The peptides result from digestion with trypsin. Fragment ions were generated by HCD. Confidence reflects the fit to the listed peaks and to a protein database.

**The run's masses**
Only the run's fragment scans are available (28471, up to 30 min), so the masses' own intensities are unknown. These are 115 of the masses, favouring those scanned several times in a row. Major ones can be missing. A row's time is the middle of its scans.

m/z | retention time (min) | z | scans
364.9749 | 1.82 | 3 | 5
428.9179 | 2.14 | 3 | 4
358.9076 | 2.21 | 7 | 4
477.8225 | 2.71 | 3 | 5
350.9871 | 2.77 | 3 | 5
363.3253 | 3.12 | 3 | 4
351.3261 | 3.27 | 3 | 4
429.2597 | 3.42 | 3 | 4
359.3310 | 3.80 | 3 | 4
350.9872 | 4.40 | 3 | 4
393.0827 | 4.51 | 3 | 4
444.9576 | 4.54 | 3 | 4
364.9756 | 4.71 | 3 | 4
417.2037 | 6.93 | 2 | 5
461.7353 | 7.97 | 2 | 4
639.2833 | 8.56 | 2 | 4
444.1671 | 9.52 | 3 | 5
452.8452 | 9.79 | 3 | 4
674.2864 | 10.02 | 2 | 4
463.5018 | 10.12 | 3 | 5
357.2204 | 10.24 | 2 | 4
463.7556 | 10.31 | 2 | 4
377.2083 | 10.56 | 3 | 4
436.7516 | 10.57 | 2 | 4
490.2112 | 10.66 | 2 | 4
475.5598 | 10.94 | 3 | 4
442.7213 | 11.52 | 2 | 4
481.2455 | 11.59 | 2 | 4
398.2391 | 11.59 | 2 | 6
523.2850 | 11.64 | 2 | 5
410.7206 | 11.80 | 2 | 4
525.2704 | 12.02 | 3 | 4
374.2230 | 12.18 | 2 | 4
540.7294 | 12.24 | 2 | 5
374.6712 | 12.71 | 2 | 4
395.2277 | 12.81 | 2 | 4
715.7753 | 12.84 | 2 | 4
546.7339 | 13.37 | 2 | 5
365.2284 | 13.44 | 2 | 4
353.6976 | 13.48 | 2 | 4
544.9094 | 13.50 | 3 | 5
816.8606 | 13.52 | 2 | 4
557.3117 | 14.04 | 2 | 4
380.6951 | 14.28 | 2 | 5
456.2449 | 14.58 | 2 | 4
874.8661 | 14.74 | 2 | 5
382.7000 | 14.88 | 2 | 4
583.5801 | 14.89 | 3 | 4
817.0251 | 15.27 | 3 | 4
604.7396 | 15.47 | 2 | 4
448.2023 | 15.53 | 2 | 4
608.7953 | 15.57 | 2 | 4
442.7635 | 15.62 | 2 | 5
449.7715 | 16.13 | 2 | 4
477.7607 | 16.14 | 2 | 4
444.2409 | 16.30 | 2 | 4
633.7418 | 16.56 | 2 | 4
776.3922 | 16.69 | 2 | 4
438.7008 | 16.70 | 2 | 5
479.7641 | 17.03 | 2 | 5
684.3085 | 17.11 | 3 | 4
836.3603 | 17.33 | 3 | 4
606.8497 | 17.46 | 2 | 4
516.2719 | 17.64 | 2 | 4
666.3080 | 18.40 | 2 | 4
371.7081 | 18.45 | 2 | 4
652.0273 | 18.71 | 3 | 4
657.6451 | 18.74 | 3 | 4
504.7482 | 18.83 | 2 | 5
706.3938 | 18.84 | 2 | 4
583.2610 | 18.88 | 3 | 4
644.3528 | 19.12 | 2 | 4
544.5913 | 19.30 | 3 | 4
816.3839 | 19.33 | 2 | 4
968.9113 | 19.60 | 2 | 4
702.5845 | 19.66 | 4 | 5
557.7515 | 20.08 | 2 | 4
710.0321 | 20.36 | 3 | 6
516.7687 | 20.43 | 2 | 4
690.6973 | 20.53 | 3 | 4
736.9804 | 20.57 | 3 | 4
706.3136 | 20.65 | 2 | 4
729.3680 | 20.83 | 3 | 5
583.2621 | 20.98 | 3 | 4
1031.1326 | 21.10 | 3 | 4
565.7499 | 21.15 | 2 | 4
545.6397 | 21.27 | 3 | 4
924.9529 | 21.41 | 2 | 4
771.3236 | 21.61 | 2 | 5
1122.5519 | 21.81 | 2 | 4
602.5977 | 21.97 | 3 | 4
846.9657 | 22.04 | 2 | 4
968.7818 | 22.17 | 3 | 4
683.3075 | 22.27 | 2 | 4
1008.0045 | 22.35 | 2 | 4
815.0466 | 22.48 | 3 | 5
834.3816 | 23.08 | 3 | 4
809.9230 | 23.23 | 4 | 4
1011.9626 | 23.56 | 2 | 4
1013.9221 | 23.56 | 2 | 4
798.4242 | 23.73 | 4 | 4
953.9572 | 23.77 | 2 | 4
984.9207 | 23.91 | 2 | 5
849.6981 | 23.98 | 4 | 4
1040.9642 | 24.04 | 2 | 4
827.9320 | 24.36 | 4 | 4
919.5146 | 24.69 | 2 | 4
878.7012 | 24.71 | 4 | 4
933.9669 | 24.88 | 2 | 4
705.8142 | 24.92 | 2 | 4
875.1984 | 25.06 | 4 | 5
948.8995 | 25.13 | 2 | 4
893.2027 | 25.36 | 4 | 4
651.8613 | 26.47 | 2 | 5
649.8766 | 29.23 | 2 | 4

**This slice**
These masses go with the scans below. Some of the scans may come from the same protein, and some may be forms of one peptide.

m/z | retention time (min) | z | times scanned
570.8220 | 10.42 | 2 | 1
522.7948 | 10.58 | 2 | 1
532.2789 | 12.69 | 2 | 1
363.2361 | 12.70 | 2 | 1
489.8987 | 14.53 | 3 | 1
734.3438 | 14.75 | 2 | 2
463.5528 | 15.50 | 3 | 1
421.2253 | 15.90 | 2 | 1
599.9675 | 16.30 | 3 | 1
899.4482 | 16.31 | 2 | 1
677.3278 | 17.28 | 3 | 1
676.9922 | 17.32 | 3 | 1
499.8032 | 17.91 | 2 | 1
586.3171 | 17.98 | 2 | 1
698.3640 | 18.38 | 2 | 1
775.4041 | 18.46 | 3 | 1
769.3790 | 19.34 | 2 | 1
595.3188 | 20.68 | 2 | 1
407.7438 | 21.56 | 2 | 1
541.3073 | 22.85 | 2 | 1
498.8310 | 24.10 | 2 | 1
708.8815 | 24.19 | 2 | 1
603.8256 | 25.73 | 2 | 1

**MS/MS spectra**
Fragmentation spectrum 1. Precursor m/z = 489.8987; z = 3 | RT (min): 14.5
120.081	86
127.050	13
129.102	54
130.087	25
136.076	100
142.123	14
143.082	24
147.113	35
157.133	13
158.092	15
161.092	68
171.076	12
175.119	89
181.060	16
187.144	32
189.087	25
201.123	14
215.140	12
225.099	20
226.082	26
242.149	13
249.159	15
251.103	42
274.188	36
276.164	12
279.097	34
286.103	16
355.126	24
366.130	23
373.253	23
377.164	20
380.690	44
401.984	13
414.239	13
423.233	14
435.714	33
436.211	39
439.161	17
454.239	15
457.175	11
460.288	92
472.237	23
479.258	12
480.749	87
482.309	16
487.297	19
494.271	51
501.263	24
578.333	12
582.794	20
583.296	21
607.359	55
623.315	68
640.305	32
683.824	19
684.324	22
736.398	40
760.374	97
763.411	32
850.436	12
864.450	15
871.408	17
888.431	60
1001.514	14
Leading candidate: TSDYLQHEAFTR
How sure: 99%
Ions assigned:
* 120.081 = imm F
* 136.076 = imm Y
* 158.092 = y(1)-NH3
* 161.092 = a(2)
* 171.076 = b(2)-H2O
* 175.119 = y(1)
* 189.087 = b(2)
* 242.149 = int(LQ)
* 251.103 = int(DY-CO)
* 276.164 = y(2)
* 279.097 = int(DY)
* 286.103 = b(3)-H2O
* 366.130 = int(SDY)
* 380.690 = y(6)++
* 423.233 = y(3)
* 435.714 = y(7)-H2O++
* 436.211 = y(7)-NH3++
* 494.271 = y(4)
* 501.263 = y(8)++
* 582.794 = y(9)++
* 583.296 = y(9)++ isotope
* 623.315 = y(5)
* 640.305 = y(10)++
* 683.824 = y(11)++
* 684.324 = y(11)++ isotope
* 760.374 = y(6)
* 871.408 = y(7)-NH3
* 888.431 = y(7)
* 1001.514 = y(8)

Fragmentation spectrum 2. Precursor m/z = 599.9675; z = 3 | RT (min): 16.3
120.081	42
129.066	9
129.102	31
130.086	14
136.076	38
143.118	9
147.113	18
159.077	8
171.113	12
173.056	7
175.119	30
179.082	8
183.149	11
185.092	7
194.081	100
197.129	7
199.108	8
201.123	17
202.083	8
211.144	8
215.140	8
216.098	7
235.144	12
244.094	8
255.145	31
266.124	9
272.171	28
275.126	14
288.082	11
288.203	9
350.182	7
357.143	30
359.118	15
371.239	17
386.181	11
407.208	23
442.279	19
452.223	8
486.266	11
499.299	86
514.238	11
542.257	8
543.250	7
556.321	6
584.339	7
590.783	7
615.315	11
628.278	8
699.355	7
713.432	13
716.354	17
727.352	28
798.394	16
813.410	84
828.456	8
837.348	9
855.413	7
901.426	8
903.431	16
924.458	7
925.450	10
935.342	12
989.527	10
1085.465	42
Leading candidate: TFHQGGVAGDDITGGLPR
How sure: 99%
Ions assigned:
* 120.081 = imm F
* 175.119 = y(1)
* 216.098 = int(TGG)
* 244.094 = int(AGD)
* 255.145 = y(2)-NH3
* 272.171 = y(2)
* 288.082 = int(GDD)
* 359.118 = int(AGDD)
* 386.181 = b(3)
* 442.279 = y(4)
* 499.299 = y(5)
* 514.238 = b(4)
* 590.783 = b(12)-H2O++
* 628.278 = b(6)
* 699.355 = a(7)
* 713.432 = y(7)
* 727.352 = b(7)
* 798.394 = b(8)
* 828.456 = y(8)
* 855.413 = b(9)
* 1085.465 = b(11)

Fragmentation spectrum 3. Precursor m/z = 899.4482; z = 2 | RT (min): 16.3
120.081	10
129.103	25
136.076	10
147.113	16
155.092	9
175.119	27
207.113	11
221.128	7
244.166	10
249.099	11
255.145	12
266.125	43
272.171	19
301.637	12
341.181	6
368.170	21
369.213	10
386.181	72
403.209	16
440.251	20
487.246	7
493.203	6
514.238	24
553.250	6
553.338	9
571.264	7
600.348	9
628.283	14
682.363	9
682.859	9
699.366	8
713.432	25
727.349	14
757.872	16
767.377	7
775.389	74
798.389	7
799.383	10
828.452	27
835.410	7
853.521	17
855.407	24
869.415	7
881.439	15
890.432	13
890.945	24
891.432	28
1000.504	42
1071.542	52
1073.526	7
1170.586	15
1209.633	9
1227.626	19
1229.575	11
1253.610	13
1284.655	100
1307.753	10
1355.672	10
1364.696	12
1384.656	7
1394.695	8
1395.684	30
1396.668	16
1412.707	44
The same neutral mass as scan 2, at another charge and at about the same time. The peaks in common include scan 2's b(6), b(7), b(8), b(9), y(1), y(2), y(7) and y(8).
Leading candidate: TFHQGGVAGDDITGGLPR
How sure: 99%
Ions assigned:
* 120.081 = imm F
* 175.119 = y(1)
* 221.128 = a(2)
* 255.145 = y(2)-NH3
* 266.125 = int(HQ)
* 272.171 = y(2)
* 368.170 = b(3)-H2O
* 386.181 = b(3)
* 514.238 = b(4)
* 553.250 = b(5)-H2O
* 571.264 = b(5)
* 600.348 = y(6)
* 628.283 = b(6)
* 713.432 = y(7)
* 727.349 = b(7)
* 775.389 = y(16)++
* 798.389 = b(8)
* 828.452 = y(8)
* 855.407 = b(9)
* 890.432 = precursor-H2O++
* 890.945 = precursor-NH3++
* 1000.504 = y(10)
* 1071.542 = y(11)
* 1209.633 = y(13)-H2O
* 1227.626 = y(13)
* 1284.655 = y(14)
* 1394.695 = y(15)-H2O
* 1395.684 = y(15)-NH3
* 1412.707 = y(15)

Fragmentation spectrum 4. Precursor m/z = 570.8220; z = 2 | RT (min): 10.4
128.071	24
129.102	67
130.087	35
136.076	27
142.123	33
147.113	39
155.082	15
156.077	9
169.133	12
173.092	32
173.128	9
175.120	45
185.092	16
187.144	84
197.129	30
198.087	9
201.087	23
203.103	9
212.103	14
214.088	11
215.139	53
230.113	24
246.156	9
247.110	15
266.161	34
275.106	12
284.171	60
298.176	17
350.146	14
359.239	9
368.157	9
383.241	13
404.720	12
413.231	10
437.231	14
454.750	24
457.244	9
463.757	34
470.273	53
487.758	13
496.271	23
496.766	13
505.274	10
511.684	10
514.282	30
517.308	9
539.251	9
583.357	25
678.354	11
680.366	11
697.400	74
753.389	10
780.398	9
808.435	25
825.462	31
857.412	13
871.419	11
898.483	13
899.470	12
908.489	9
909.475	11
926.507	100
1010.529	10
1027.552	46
Leading candidate: ITTQNLSVHK
How sure: 99%
Ions assigned:
* 129.102 = y(1)-H2O
* 130.087 = y(1)-NH3
* 147.113 = y(1)
* 185.092 = int(TT-H2O)
* 187.144 = a(2)
* 197.129 = b(2)-H2O
* 203.103 = int(TT)
* 212.103 = int(TQ-H2O)
* 215.139 = b(2)
* 230.113 = int(TQ)
* 266.161 = y(2)-H2O
* 284.171 = y(2)
* 298.176 = b(3)-H2O
* 383.241 = y(3)
* 404.720 = y(7)-NH3++
* 413.231 = y(7)++
* 454.750 = y(8)-H2O++
* 457.244 = int(TQNL)
* 463.757 = y(8)++
* 470.273 = y(4)
* 505.274 = y(9)-H2O++
* 514.282 = y(9)++
* 583.357 = y(5)
* 697.400 = y(6)
* 808.435 = y(7)-NH3
* 825.462 = y(7)
* 908.489 = y(8)-H2O
* 909.475 = y(8)-NH3
* 926.507 = y(8)
* 1010.529 = y(9)-NH3
* 1027.552 = y(9)

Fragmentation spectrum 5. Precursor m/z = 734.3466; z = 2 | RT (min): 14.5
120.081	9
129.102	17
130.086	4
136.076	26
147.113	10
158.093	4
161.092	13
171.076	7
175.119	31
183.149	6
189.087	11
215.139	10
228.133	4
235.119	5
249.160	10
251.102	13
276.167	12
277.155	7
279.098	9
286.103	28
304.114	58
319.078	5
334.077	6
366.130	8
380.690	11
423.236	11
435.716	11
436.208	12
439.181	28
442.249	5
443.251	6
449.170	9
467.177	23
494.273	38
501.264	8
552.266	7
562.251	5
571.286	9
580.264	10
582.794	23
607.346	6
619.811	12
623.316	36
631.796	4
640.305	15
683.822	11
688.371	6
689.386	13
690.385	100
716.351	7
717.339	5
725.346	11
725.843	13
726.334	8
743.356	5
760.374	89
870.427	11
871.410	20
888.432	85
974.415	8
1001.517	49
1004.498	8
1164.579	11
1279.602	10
The same neutral mass as scan 1, in a different charge state and at about the same time. The peaks in common include that scan's y(6), y(6)++, y(7), y(8), y(8)++, y(9)++, y(10)++ and y(11)++.
Leading candidate: TSDYLQHEAFTR
How sure: 99%
Ions assigned:
* 120.081 = imm F
* 136.076 = imm Y
* 158.093 = y(1)-NH3
* 161.092 = a(2)
* 171.076 = b(2)-H2O
* 175.119 = y(1)
* 189.087 = b(2)
* 249.160 = int(YL-CO)
* 251.102 = int(DY-CO)
* 276.167 = y(2)
* 277.155 = int(YL)
* 279.098 = int(DY)
* 286.103 = b(3)-H2O
* 304.114 = b(3)
* 366.130 = int(SDY)
* 380.690 = y(6)++
* 423.236 = y(3)
* 435.716 = y(7)-H2O++
* 436.208 = y(7)-NH3++
* 439.181 = a(4)
* 449.170 = b(4)-H2O
* 467.177 = b(4)
* 494.273 = y(4)
* 501.264 = y(8)++
* 552.266 = a(5)
* 562.251 = b(5)-H2O
* 580.264 = b(5)
* 582.794 = y(9)++
* 623.316 = y(5)
* 631.796 = y(10)-NH3++
* 640.305 = y(10)++
* 683.822 = y(11)++
* 725.346 = precursor-H2O++
* 725.843 = precursor-H2O++ isotope
* 760.374 = y(6)
* 870.427 = y(7)-H2O
* 871.410 = y(7)-NH3
* 888.432 = y(7)
* 974.415 = b(8)
* 1001.517 = y(8)
* 1164.579 = y(9)
* 1279.602 = y(10)

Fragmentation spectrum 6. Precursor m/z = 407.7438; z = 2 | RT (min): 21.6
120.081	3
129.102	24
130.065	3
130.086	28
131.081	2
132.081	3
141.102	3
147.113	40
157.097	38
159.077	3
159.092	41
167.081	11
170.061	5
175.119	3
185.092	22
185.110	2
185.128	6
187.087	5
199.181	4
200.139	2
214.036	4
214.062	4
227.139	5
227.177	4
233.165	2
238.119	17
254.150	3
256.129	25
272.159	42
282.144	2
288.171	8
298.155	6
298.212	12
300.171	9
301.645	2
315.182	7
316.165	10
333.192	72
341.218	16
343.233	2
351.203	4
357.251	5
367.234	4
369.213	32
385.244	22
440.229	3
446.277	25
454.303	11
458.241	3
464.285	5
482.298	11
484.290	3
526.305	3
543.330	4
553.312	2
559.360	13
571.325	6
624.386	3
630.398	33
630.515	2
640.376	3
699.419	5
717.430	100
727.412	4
Leading candidate: PSALLWK
How sure: 99%
Ions assigned:
* 129.102 = y(1)-H2O
* 130.086 = y(1)-NH3
* 131.081 = int(SA-CO)
* 147.113 = y(1)
* 157.097 = a(2)
* 159.077 = int(SA)
* 159.092 = imm W
* 167.081 = b(2)-H2O
* 185.092 = b(2)
* 185.128 = int(AL)
* 199.181 = int(LL-CO)
* 227.177 = int(LL)
* 238.119 = b(3)-H2O
* 254.150 = int(SAL-H2O)
* 256.129 = b(3)
* 272.159 = int(SAL)
* 298.212 = int(ALL)
* 300.171 = int(LW)
* 315.182 = y(2)-H2O
* 316.165 = y(2)-NH3
* 333.192 = y(2)
* 341.218 = a(4)
* 351.203 = b(4)-H2O
* 369.213 = b(4)
* 385.244 = int(SALL)
* 446.277 = y(3)
* 454.303 = a(5)
* 464.285 = b(5)-H2O
* 482.298 = b(5)
* 484.290 = int(ALLW)
* 559.360 = y(4)
* 630.398 = y(5)
* 699.419 = y(6)-H2O
* 717.430 = y(6)

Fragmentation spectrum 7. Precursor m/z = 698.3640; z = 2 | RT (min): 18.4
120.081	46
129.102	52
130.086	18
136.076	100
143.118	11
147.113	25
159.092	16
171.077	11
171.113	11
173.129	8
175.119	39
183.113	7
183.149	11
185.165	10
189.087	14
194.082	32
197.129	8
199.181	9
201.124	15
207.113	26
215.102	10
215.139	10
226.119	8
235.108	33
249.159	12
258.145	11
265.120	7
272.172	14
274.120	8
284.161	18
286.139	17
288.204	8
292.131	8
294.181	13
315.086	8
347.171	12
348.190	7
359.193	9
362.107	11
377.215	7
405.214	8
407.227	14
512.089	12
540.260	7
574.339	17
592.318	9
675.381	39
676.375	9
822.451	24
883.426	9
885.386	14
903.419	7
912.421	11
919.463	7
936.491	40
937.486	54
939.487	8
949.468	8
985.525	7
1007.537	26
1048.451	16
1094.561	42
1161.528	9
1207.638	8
Leading candidate: STLSANFTANTLR
How sure: 99%
Ions assigned:
* 120.081 = imm F
* 171.077 = b(2)-H2O
* 175.119 = y(1)
* 189.087 = b(2)
* 284.161 = b(3)-H2O
* 288.204 = y(2)
* 574.339 = y(5)
* 675.381 = y(6)
* 822.451 = y(7)
* 919.463 = y(8)-NH3
* 936.491 = y(8)
* 1007.537 = y(9)
* 1094.561 = y(10)
* 1207.638 = y(11)

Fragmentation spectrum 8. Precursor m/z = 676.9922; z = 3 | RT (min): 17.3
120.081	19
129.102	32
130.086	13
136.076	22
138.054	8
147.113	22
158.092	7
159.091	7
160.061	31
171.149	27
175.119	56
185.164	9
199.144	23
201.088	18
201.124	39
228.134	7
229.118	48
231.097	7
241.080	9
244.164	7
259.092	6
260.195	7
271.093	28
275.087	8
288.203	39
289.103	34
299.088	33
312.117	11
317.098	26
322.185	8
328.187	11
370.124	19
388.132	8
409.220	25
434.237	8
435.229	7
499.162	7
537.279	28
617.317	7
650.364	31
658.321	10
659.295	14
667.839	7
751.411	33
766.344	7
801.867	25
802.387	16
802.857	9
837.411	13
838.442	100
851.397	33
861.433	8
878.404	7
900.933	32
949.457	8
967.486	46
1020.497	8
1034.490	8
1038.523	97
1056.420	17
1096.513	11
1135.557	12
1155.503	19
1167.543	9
Leading candidate: VEVVAC[+58.0055]RPNGDVDVDDLR
How sure: 90%
Ions assigned:
* 158.092 = y(1)-NH3
* 175.119 = y(1)
* 201.124 = a(2)
* 229.118 = b(2)
* 288.203 = y(2)
* 328.187 = b(3)
* 766.344 = y(13)++
* 801.867 = y(14)++
* 851.397 = y(15)++
* 900.933 = y(16)++

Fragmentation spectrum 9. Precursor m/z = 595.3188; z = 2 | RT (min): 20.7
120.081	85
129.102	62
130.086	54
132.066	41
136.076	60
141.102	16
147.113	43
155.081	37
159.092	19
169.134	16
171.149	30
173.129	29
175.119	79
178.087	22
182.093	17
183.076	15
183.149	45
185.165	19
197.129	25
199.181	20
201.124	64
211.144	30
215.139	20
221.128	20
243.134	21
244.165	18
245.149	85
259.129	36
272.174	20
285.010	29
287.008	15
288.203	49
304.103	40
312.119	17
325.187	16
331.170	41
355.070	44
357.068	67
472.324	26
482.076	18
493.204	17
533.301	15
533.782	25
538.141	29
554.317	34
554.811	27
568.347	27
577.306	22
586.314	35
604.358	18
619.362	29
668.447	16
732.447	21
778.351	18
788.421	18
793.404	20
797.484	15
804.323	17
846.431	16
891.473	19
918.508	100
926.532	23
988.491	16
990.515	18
Leading candidate: QAEELM[Oxidation]ALLR
How sure: 99%
Ions assigned:
* 175.119 = y(1)
* 182.093 = b(2)-H2O
* 183.076 = b(2)-NH3
* 288.203 = y(2)
* 312.119 = b(3)-NH3
* 472.324 = y(4)
* 586.314 = precursor-H2O++
* 619.362 = y(5)
* 668.447 = y(6)-CH4SO
* 732.447 = y(6)
* 797.484 = y(7)-CH4SO
* 926.532 = y(8)-CH4SO

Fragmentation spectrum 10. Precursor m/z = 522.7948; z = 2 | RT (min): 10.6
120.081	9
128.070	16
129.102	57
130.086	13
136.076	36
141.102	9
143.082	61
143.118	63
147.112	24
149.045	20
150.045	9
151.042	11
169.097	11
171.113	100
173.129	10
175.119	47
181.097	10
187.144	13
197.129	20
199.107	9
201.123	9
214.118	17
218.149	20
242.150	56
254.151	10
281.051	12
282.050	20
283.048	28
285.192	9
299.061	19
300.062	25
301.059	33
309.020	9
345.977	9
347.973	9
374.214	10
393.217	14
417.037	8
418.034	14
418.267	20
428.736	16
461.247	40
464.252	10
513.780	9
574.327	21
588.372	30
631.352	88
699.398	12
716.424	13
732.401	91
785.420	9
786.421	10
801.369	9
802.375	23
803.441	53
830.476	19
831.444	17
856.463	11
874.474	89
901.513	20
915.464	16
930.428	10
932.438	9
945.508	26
Leading candidate: AAANQGLTVAK picked at isotope +1
How sure: 99%
Ions assigned:
* 129.102 = y(1)-H2O
* 130.086 = y(1)-NH3
* 143.082 = b(2)
* 147.112 = y(1)
* 201.123 = y(2)-NH3
* 214.118 = b(3)
* 218.149 = y(2)
* 418.267 = y(4)
* 513.780 = precursor-NH3++
* 588.372 = y(6)
* 699.398 = y(7)-NH3
* 716.424 = y(7)
* 830.476 = y(8)
* 901.513 = y(9)

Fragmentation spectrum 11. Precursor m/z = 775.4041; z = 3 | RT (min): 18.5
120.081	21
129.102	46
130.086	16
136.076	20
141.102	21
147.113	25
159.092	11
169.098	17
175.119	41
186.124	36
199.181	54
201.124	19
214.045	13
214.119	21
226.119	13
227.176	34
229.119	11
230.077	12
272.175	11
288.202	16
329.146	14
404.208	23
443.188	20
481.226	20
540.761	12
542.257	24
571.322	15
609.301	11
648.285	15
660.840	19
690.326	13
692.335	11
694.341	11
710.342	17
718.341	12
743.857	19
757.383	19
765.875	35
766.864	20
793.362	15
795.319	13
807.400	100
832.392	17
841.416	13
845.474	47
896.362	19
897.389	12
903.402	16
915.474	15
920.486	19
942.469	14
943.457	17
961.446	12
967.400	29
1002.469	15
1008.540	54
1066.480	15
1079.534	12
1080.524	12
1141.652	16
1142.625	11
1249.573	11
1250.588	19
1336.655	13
Leading candidate: ILAEANHPLVTVVATM[Oxidation]DEAADK
How sure: 90%
Ions assigned:
* 129.102 = y(1)-H2O
* 130.086 = y(1)-NH3
* 147.113 = y(1)
* 199.181 = a(2)
* 227.176 = b(2)
* 404.208 = y(4)
* 571.322 = b(11)-H2O++
* 648.285 = y(6)
* 795.319 = y(7)
* 896.362 = y(8)
* 903.402 = y(9)-CH4SO
* 967.400 = y(9)
* 1002.469 = y(10)-CH4SO
* 1066.480 = y(10)
* 1080.524 = b(21)-H2O++
* 1141.652 = b(11)-H2O
* 1142.625 = b(11)-NH3
* 1249.573 = y(12)-NH3

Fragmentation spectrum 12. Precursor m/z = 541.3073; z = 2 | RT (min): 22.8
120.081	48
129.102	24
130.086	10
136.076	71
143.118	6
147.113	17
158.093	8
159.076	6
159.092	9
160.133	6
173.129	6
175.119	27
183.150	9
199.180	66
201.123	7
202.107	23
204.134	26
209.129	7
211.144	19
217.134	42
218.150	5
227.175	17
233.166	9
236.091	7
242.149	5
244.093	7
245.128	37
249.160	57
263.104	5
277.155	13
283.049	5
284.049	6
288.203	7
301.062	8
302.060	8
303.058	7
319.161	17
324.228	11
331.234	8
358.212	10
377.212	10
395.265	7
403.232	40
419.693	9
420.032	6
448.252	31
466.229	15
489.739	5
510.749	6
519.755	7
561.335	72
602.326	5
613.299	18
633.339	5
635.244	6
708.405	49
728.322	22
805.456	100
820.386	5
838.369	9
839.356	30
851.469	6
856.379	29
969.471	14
Leading candidate: YLPFLATTR
How sure: 99%
Ions assigned:
* 120.081 = imm F
* 136.076 = imm Y
* 158.093 = y(1)-NH3
* 175.119 = y(1)
* 183.150 = int(LP-CO)
* 211.144 = int(LP)
* 217.134 = int(PF-CO)
* 245.128 = int(PF)
* 249.160 = a(2)
* 277.155 = b(2)
* 358.212 = int(LPF)
* 377.212 = y(3)
* 403.232 = y(7)++
* 448.252 = y(4)
* 561.335 = y(5)
* 708.405 = y(6)
* 805.456 = y(7)

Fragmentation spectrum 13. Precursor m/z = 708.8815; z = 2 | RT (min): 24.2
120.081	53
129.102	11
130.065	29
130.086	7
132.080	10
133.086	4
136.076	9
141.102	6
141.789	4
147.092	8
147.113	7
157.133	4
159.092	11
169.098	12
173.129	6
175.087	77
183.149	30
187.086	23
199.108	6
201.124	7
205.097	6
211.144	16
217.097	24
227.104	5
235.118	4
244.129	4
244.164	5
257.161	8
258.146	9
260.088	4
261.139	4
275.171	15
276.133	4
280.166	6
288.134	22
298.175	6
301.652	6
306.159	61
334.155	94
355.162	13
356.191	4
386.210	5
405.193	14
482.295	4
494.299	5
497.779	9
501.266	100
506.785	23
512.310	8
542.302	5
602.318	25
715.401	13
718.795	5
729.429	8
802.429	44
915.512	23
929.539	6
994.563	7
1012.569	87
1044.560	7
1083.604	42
Leading candidate: FWAPLSLTPEQK
How sure: 99%
Ions assigned:
* 120.081 = imm F
* 129.102 = y(1)-H2O
* 130.086 = y(1)-NH3
* 141.102 = int(AP-CO)
* 147.113 = y(1)
* 159.092 = imm W
* 169.098 = int(AP)
* 173.129 = int(LS-CO)
* 183.149 = int(PL-CO)
* 199.108 = int(TP)
* 201.124 = int(LS)
* 211.144 = int(PL)
* 227.104 = int(PE)
* 257.161 = y(2)-H2O
* 258.146 = y(2)-NH3
* 275.171 = y(2)
* 280.166 = int(PLS-H2O)
* 298.175 = int(PLS)
* 306.159 = a(2)
* 334.155 = b(2)
* 355.162 = int(PEQ)
* 405.193 = b(3)
* 497.779 = y(9)-H2O++
* 501.266 = y(4)
* 506.785 = y(9)++
* 512.310 = int(PLSLT)
* 542.302 = y(10)++
* 602.318 = y(5)
* 715.401 = y(6)
* 802.429 = y(7)
* 915.512 = y(8)
* 994.563 = y(9)-H2O
* 1012.569 = y(9)
* 1083.604 = y(10)

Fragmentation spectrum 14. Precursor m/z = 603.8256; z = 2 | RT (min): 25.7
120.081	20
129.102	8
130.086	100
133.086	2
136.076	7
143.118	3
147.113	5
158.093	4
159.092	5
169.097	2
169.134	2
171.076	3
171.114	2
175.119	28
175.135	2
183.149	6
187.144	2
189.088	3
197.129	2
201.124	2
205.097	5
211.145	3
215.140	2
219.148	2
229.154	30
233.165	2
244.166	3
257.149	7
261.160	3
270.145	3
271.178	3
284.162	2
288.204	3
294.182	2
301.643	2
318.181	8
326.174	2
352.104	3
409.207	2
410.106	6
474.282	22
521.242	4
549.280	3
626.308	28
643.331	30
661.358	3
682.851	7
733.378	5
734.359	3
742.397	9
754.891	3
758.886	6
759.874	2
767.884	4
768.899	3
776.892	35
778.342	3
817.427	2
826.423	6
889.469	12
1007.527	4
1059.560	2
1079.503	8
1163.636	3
Leading candidate: FGLFVPQGWR
How sure: 99%
Ions assigned:
* 120.081 = imm F
* 158.093 = y(1)-NH3
* 159.092 = imm W
* 175.119 = y(1)
* 205.097 = b(2)
* 318.181 = b(3)
* 626.308 = y(5)-NH3
* 643.331 = y(5)
* 742.397 = y(6)
* 889.469 = y(7)

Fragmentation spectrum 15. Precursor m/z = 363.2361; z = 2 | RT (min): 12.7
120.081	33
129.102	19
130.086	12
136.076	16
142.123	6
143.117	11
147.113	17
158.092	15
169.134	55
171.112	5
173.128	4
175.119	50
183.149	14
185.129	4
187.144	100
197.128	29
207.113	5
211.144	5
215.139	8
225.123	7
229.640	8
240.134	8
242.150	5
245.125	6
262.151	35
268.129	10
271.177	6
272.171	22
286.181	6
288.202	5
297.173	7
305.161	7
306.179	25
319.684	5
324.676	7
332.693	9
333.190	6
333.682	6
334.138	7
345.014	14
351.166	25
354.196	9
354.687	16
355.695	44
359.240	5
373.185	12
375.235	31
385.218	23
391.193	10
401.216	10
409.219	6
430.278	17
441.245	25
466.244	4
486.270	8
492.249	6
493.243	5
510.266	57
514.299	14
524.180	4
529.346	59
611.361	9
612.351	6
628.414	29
Leading candidate: PVVAAIR
How sure: 98%
Ions assigned:
* 158.092 = y(1)-NH3
* 169.134 = a(2)
* 175.119 = y(1)
* 197.128 = b(2)
* 242.150 = int(VAA)
* 271.177 = y(2)-NH3
* 288.202 = y(2)
* 359.240 = y(3)
* 430.278 = y(4)
* 529.346 = y(5)
* 628.414 = y(6)

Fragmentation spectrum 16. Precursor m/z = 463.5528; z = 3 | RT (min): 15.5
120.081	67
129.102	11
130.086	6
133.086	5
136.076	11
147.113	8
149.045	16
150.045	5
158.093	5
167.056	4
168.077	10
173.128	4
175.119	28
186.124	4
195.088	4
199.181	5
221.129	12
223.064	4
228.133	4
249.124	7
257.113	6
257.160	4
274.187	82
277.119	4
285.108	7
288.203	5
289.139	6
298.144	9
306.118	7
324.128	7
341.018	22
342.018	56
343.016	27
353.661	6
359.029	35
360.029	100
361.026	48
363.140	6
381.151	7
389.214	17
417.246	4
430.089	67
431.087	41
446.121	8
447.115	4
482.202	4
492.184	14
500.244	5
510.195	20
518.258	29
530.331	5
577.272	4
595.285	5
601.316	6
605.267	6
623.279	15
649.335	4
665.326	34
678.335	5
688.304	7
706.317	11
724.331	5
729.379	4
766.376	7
Leading candidate: EGHGEITFEDVR
How sure: 99%
Ions assigned:
* 120.081 = imm F
* 158.093 = y(1)-NH3
* 175.119 = y(1)
* 257.160 = y(2)-NH3
* 274.187 = y(2)
* 306.118 = b(3)-H2O
* 324.128 = b(3)
* 353.661 = b(7)-H2O++
* 363.140 = b(4)-H2O
* 381.151 = b(4)
* 389.214 = y(3)
* 482.202 = a(5)
* 492.184 = b(5)-H2O
* 500.244 = y(4)-H2O
* 510.195 = b(5)
* 518.258 = y(4)
* 595.285 = a(6)
* 605.267 = b(6)-H2O
* 623.279 = b(6)
* 665.326 = y(5)
* 706.317 = b(7)-H2O
* 724.331 = b(7)
* 766.376 = y(6)

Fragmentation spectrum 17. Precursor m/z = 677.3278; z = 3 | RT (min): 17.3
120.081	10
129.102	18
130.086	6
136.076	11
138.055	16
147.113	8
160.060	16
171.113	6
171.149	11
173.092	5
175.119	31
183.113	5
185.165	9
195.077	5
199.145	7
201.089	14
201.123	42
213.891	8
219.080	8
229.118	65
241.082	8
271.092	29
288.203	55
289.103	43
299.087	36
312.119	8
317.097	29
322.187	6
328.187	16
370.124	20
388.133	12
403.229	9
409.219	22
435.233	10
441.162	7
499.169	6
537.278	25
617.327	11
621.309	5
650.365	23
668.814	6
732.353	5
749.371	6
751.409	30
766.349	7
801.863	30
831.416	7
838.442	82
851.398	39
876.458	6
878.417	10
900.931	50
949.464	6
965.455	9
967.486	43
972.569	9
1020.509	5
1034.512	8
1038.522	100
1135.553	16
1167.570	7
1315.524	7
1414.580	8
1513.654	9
Leading candidate: VEVVAC[+58.0055]RPNGDVDVDDLR picked at isotope +1
How sure: 90%
Ions assigned:
* 175.119 = y(1)
* 201.123 = a(2)
* 229.118 = b(2)
* 288.203 = y(2)
* 328.187 = b(3)
* 403.229 = y(3)
* 617.327 = y(5)
* 732.353 = y(6)
* 766.349 = y(13)++
* 801.863 = y(14)++
* 831.416 = y(7)
* 851.398 = y(15)++
* 900.931 = y(16)++
* 965.455 = y(17)++

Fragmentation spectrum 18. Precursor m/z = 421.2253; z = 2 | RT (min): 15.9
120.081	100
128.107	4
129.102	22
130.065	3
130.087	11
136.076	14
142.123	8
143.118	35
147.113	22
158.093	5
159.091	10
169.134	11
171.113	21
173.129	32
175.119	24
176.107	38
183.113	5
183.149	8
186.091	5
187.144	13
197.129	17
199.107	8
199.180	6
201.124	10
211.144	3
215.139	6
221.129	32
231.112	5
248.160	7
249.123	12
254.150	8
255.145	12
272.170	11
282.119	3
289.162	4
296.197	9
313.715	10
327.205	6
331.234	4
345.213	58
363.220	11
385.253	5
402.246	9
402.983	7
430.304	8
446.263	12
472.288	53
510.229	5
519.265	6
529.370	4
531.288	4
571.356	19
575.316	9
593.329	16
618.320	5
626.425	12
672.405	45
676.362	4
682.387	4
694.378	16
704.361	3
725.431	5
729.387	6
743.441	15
Leading candidate: FTFTPTK
How sure: 99%
Ions assigned:
* 120.081 = imm F
* 129.102 = y(1)-H2O
* 130.087 = y(1)-NH3
* 147.113 = y(1)
* 221.129 = a(2)
* 231.112 = b(2)-H2O
* 248.160 = y(2)
* 249.123 = b(2)
* 327.205 = y(3)-H2O
* 345.213 = y(3)
* 446.263 = y(4)
* 575.316 = y(5)-H2O
* 593.329 = y(5)
* 676.362 = y(6)-H2O
* 694.378 = y(6)

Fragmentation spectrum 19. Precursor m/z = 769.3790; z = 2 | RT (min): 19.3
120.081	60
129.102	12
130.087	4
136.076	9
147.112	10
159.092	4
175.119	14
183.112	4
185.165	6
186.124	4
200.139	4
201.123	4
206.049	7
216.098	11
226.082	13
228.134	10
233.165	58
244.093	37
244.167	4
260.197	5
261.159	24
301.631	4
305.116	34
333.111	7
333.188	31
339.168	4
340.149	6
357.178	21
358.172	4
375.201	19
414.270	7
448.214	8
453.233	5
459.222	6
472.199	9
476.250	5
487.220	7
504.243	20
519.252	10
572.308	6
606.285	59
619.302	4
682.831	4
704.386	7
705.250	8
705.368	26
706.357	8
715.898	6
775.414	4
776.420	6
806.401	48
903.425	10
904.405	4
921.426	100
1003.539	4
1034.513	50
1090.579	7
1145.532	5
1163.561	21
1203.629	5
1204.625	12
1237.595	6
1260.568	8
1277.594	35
Leading candidate: FLNELDTVSADSAR
How sure: 99%
Ions assigned:
* 120.081 = imm F
* 175.119 = y(1)
* 183.112 = int(TV-H2O)
* 200.139 = int(LN-CO)
* 201.123 = int(TV)
* 216.098 = int(NE-CO)
* 226.082 = int(NE-H2O)
* 228.134 = int(LN)
* 233.165 = a(2)
* 244.093 = int(NE)
* 261.159 = b(2)
* 333.188 = y(3)
* 339.168 = int(LNE-H2O)
* 357.178 = int(LNE)
* 358.172 = b(3)-NH3
* 375.201 = b(3)
* 448.214 = y(4)
* 476.250 = a(4)
* 487.220 = b(4)-NH3
* 504.243 = b(4)
* 519.252 = y(5)
* 606.285 = y(6)
* 806.401 = y(8)
* 903.425 = y(9)-H2O
* 904.405 = y(9)-NH3
* 921.426 = y(9)
* 1034.513 = y(10)
* 1145.532 = y(11)-H2O
* 1163.561 = y(11)
* 1260.568 = y(12)-NH3
* 1277.594 = y(12)

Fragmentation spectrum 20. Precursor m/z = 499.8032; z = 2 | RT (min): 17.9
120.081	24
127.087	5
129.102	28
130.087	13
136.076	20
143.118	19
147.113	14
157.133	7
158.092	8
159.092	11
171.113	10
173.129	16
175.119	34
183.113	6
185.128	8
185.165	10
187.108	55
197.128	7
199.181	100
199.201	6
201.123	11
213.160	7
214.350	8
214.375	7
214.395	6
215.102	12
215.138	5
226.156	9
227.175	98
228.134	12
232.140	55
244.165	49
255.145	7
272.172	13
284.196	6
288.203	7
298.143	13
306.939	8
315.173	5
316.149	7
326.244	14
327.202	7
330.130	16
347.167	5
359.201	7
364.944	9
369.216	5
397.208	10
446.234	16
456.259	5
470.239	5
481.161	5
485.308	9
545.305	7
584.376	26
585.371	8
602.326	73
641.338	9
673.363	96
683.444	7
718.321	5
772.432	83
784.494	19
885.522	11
Leading candidate: LIVAGVVDGR
How sure: 99%
Ions assigned:
* 143.118 = int(VA-CO)
* 158.092 = y(1)-NH3
* 171.113 = int(VA)
* 175.119 = y(1)
* 185.165 = int(IV-CO)
* 187.108 = int(VD-CO)
* 199.181 = a(2)
* 213.160 = int(IV)
* 215.102 = int(VD)
* 227.175 = b(2)
* 228.134 = int(VAG)
* 232.140 = y(2)
* 284.196 = int(IVA)
* 326.244 = b(3)
* 327.202 = int(VAGV)
* 347.167 = y(3)
* 446.234 = y(4)
* 545.305 = y(5)
* 602.326 = y(6)
* 673.363 = y(7)
* 772.432 = y(8)
* 885.522 = y(9)

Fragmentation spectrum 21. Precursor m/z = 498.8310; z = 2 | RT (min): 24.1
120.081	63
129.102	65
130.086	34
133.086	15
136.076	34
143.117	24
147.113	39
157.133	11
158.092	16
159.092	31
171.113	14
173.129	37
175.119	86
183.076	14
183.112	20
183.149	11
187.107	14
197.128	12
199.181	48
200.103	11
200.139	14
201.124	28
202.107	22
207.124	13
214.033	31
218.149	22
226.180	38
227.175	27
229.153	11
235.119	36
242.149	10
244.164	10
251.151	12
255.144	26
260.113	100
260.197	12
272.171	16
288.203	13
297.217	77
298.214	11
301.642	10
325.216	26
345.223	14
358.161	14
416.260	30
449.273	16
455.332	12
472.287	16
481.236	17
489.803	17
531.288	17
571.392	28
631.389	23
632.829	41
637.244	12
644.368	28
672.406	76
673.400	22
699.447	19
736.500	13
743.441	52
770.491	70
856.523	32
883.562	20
Leading candidate: ILAQLLGIR
How sure: 99%
Ions assigned:
* 158.092 = y(1)-NH3
* 175.119 = y(1)
* 199.181 = a(2)
* 227.175 = b(2)
* 288.203 = y(2)
* 298.214 = b(3)
* 345.223 = y(3)
* 571.392 = y(5)
* 699.447 = y(6)
* 770.491 = y(7)
* 883.562 = y(8)

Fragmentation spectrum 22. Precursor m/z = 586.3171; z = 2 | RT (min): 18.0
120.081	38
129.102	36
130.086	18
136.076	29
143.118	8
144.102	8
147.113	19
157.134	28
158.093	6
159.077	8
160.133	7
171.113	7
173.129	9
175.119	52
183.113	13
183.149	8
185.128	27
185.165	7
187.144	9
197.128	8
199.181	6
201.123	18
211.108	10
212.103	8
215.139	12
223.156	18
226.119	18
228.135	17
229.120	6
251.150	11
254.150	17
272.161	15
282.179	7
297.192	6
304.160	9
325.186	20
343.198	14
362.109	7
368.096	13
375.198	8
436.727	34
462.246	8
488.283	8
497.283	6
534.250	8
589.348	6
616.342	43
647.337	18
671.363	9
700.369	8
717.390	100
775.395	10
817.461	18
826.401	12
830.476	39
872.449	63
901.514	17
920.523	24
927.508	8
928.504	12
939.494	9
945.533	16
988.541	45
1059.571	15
Leading candidate: ISVPQLTEER
How sure: 99%
Ions assigned:
* 158.093 = y(1)-NH3
* 173.129 = a(2)
* 175.119 = y(1)
* 183.113 = b(2)-H2O
* 201.123 = b(2)
* 282.179 = b(3)-H2O
* 304.160 = y(2)
* 325.186 = int(VPQ)
* 343.198 = int(QLT)
* 436.727 = y(7)++
* 534.250 = y(4)
* 647.337 = y(5)
* 775.395 = y(6)
* 872.449 = y(7)

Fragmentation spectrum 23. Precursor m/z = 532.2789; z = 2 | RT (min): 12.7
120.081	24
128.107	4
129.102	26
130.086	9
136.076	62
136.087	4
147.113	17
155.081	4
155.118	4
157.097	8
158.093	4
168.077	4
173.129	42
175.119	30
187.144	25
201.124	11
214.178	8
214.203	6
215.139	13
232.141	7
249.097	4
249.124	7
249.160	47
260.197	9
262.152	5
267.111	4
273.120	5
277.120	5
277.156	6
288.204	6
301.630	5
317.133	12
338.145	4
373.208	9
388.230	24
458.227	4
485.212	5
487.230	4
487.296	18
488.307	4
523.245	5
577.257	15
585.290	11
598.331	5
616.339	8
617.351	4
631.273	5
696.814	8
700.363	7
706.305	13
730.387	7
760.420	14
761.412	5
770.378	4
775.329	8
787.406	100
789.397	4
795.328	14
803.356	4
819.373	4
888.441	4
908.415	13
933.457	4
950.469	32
Leading candidate: IYGNEVGVGR
How sure: 99%
Ions assigned:
* 129.102 = int(VG-CO)
* 136.076 = imm Y
* 157.097 = int(VG)
* 158.093 = y(1)-NH3
* 175.119 = y(1)
* 232.141 = y(2)
* 249.160 = a(2)
* 277.156 = b(2)
* 388.230 = y(4)
* 487.296 = y(5)
* 577.257 = b(5)
* 598.331 = y(6)-H2O
* 616.339 = y(6)
* 730.387 = y(7)
* 770.378 = y(8)-NH3
* 787.406 = y(8)
* 933.457 = y(9)-NH3
* 950.469 = y(9)

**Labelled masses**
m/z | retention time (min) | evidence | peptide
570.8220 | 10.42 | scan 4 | ITTQNLSVHK
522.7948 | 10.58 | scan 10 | AAANQGLTVAK picked at isotope +1
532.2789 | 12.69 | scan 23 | IYGNEVGVGR
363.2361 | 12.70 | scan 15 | PVVAAIR
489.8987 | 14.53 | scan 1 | TSDYLQHEAFTR
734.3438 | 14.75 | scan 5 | TSDYLQHEAFTR
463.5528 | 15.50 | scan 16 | EGHGEITFEDVR
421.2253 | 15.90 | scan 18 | FTFTPTK
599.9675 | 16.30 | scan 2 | TFHQGGVAGDDITGGLPR
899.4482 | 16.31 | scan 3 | TFHQGGVAGDDITGGLPR
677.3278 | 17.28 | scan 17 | VEVVAC[+58.0055]RPNGDVDVDDLR picked at isotope +1
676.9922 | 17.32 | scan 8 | VEVVAC[+58.0055]RPNGDVDVDDLR
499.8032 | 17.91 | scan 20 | LIVAGVVDGR
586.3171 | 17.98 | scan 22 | ISVPQLTEER
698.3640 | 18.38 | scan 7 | STLSANFTANTLR
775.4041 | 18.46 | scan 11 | ILAEANHPLVTVVATM[Oxidation]DEAADK
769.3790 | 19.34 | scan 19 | FLNELDTVSADSAR
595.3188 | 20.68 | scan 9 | QAEELM[Oxidation]ALLR
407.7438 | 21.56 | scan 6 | PSALLWK
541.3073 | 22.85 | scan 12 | YLPFLATTR
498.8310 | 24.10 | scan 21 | ILAQLLGIR
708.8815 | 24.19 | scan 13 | FWAPLSLTPEQK
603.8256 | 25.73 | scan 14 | FGLFVPQGWR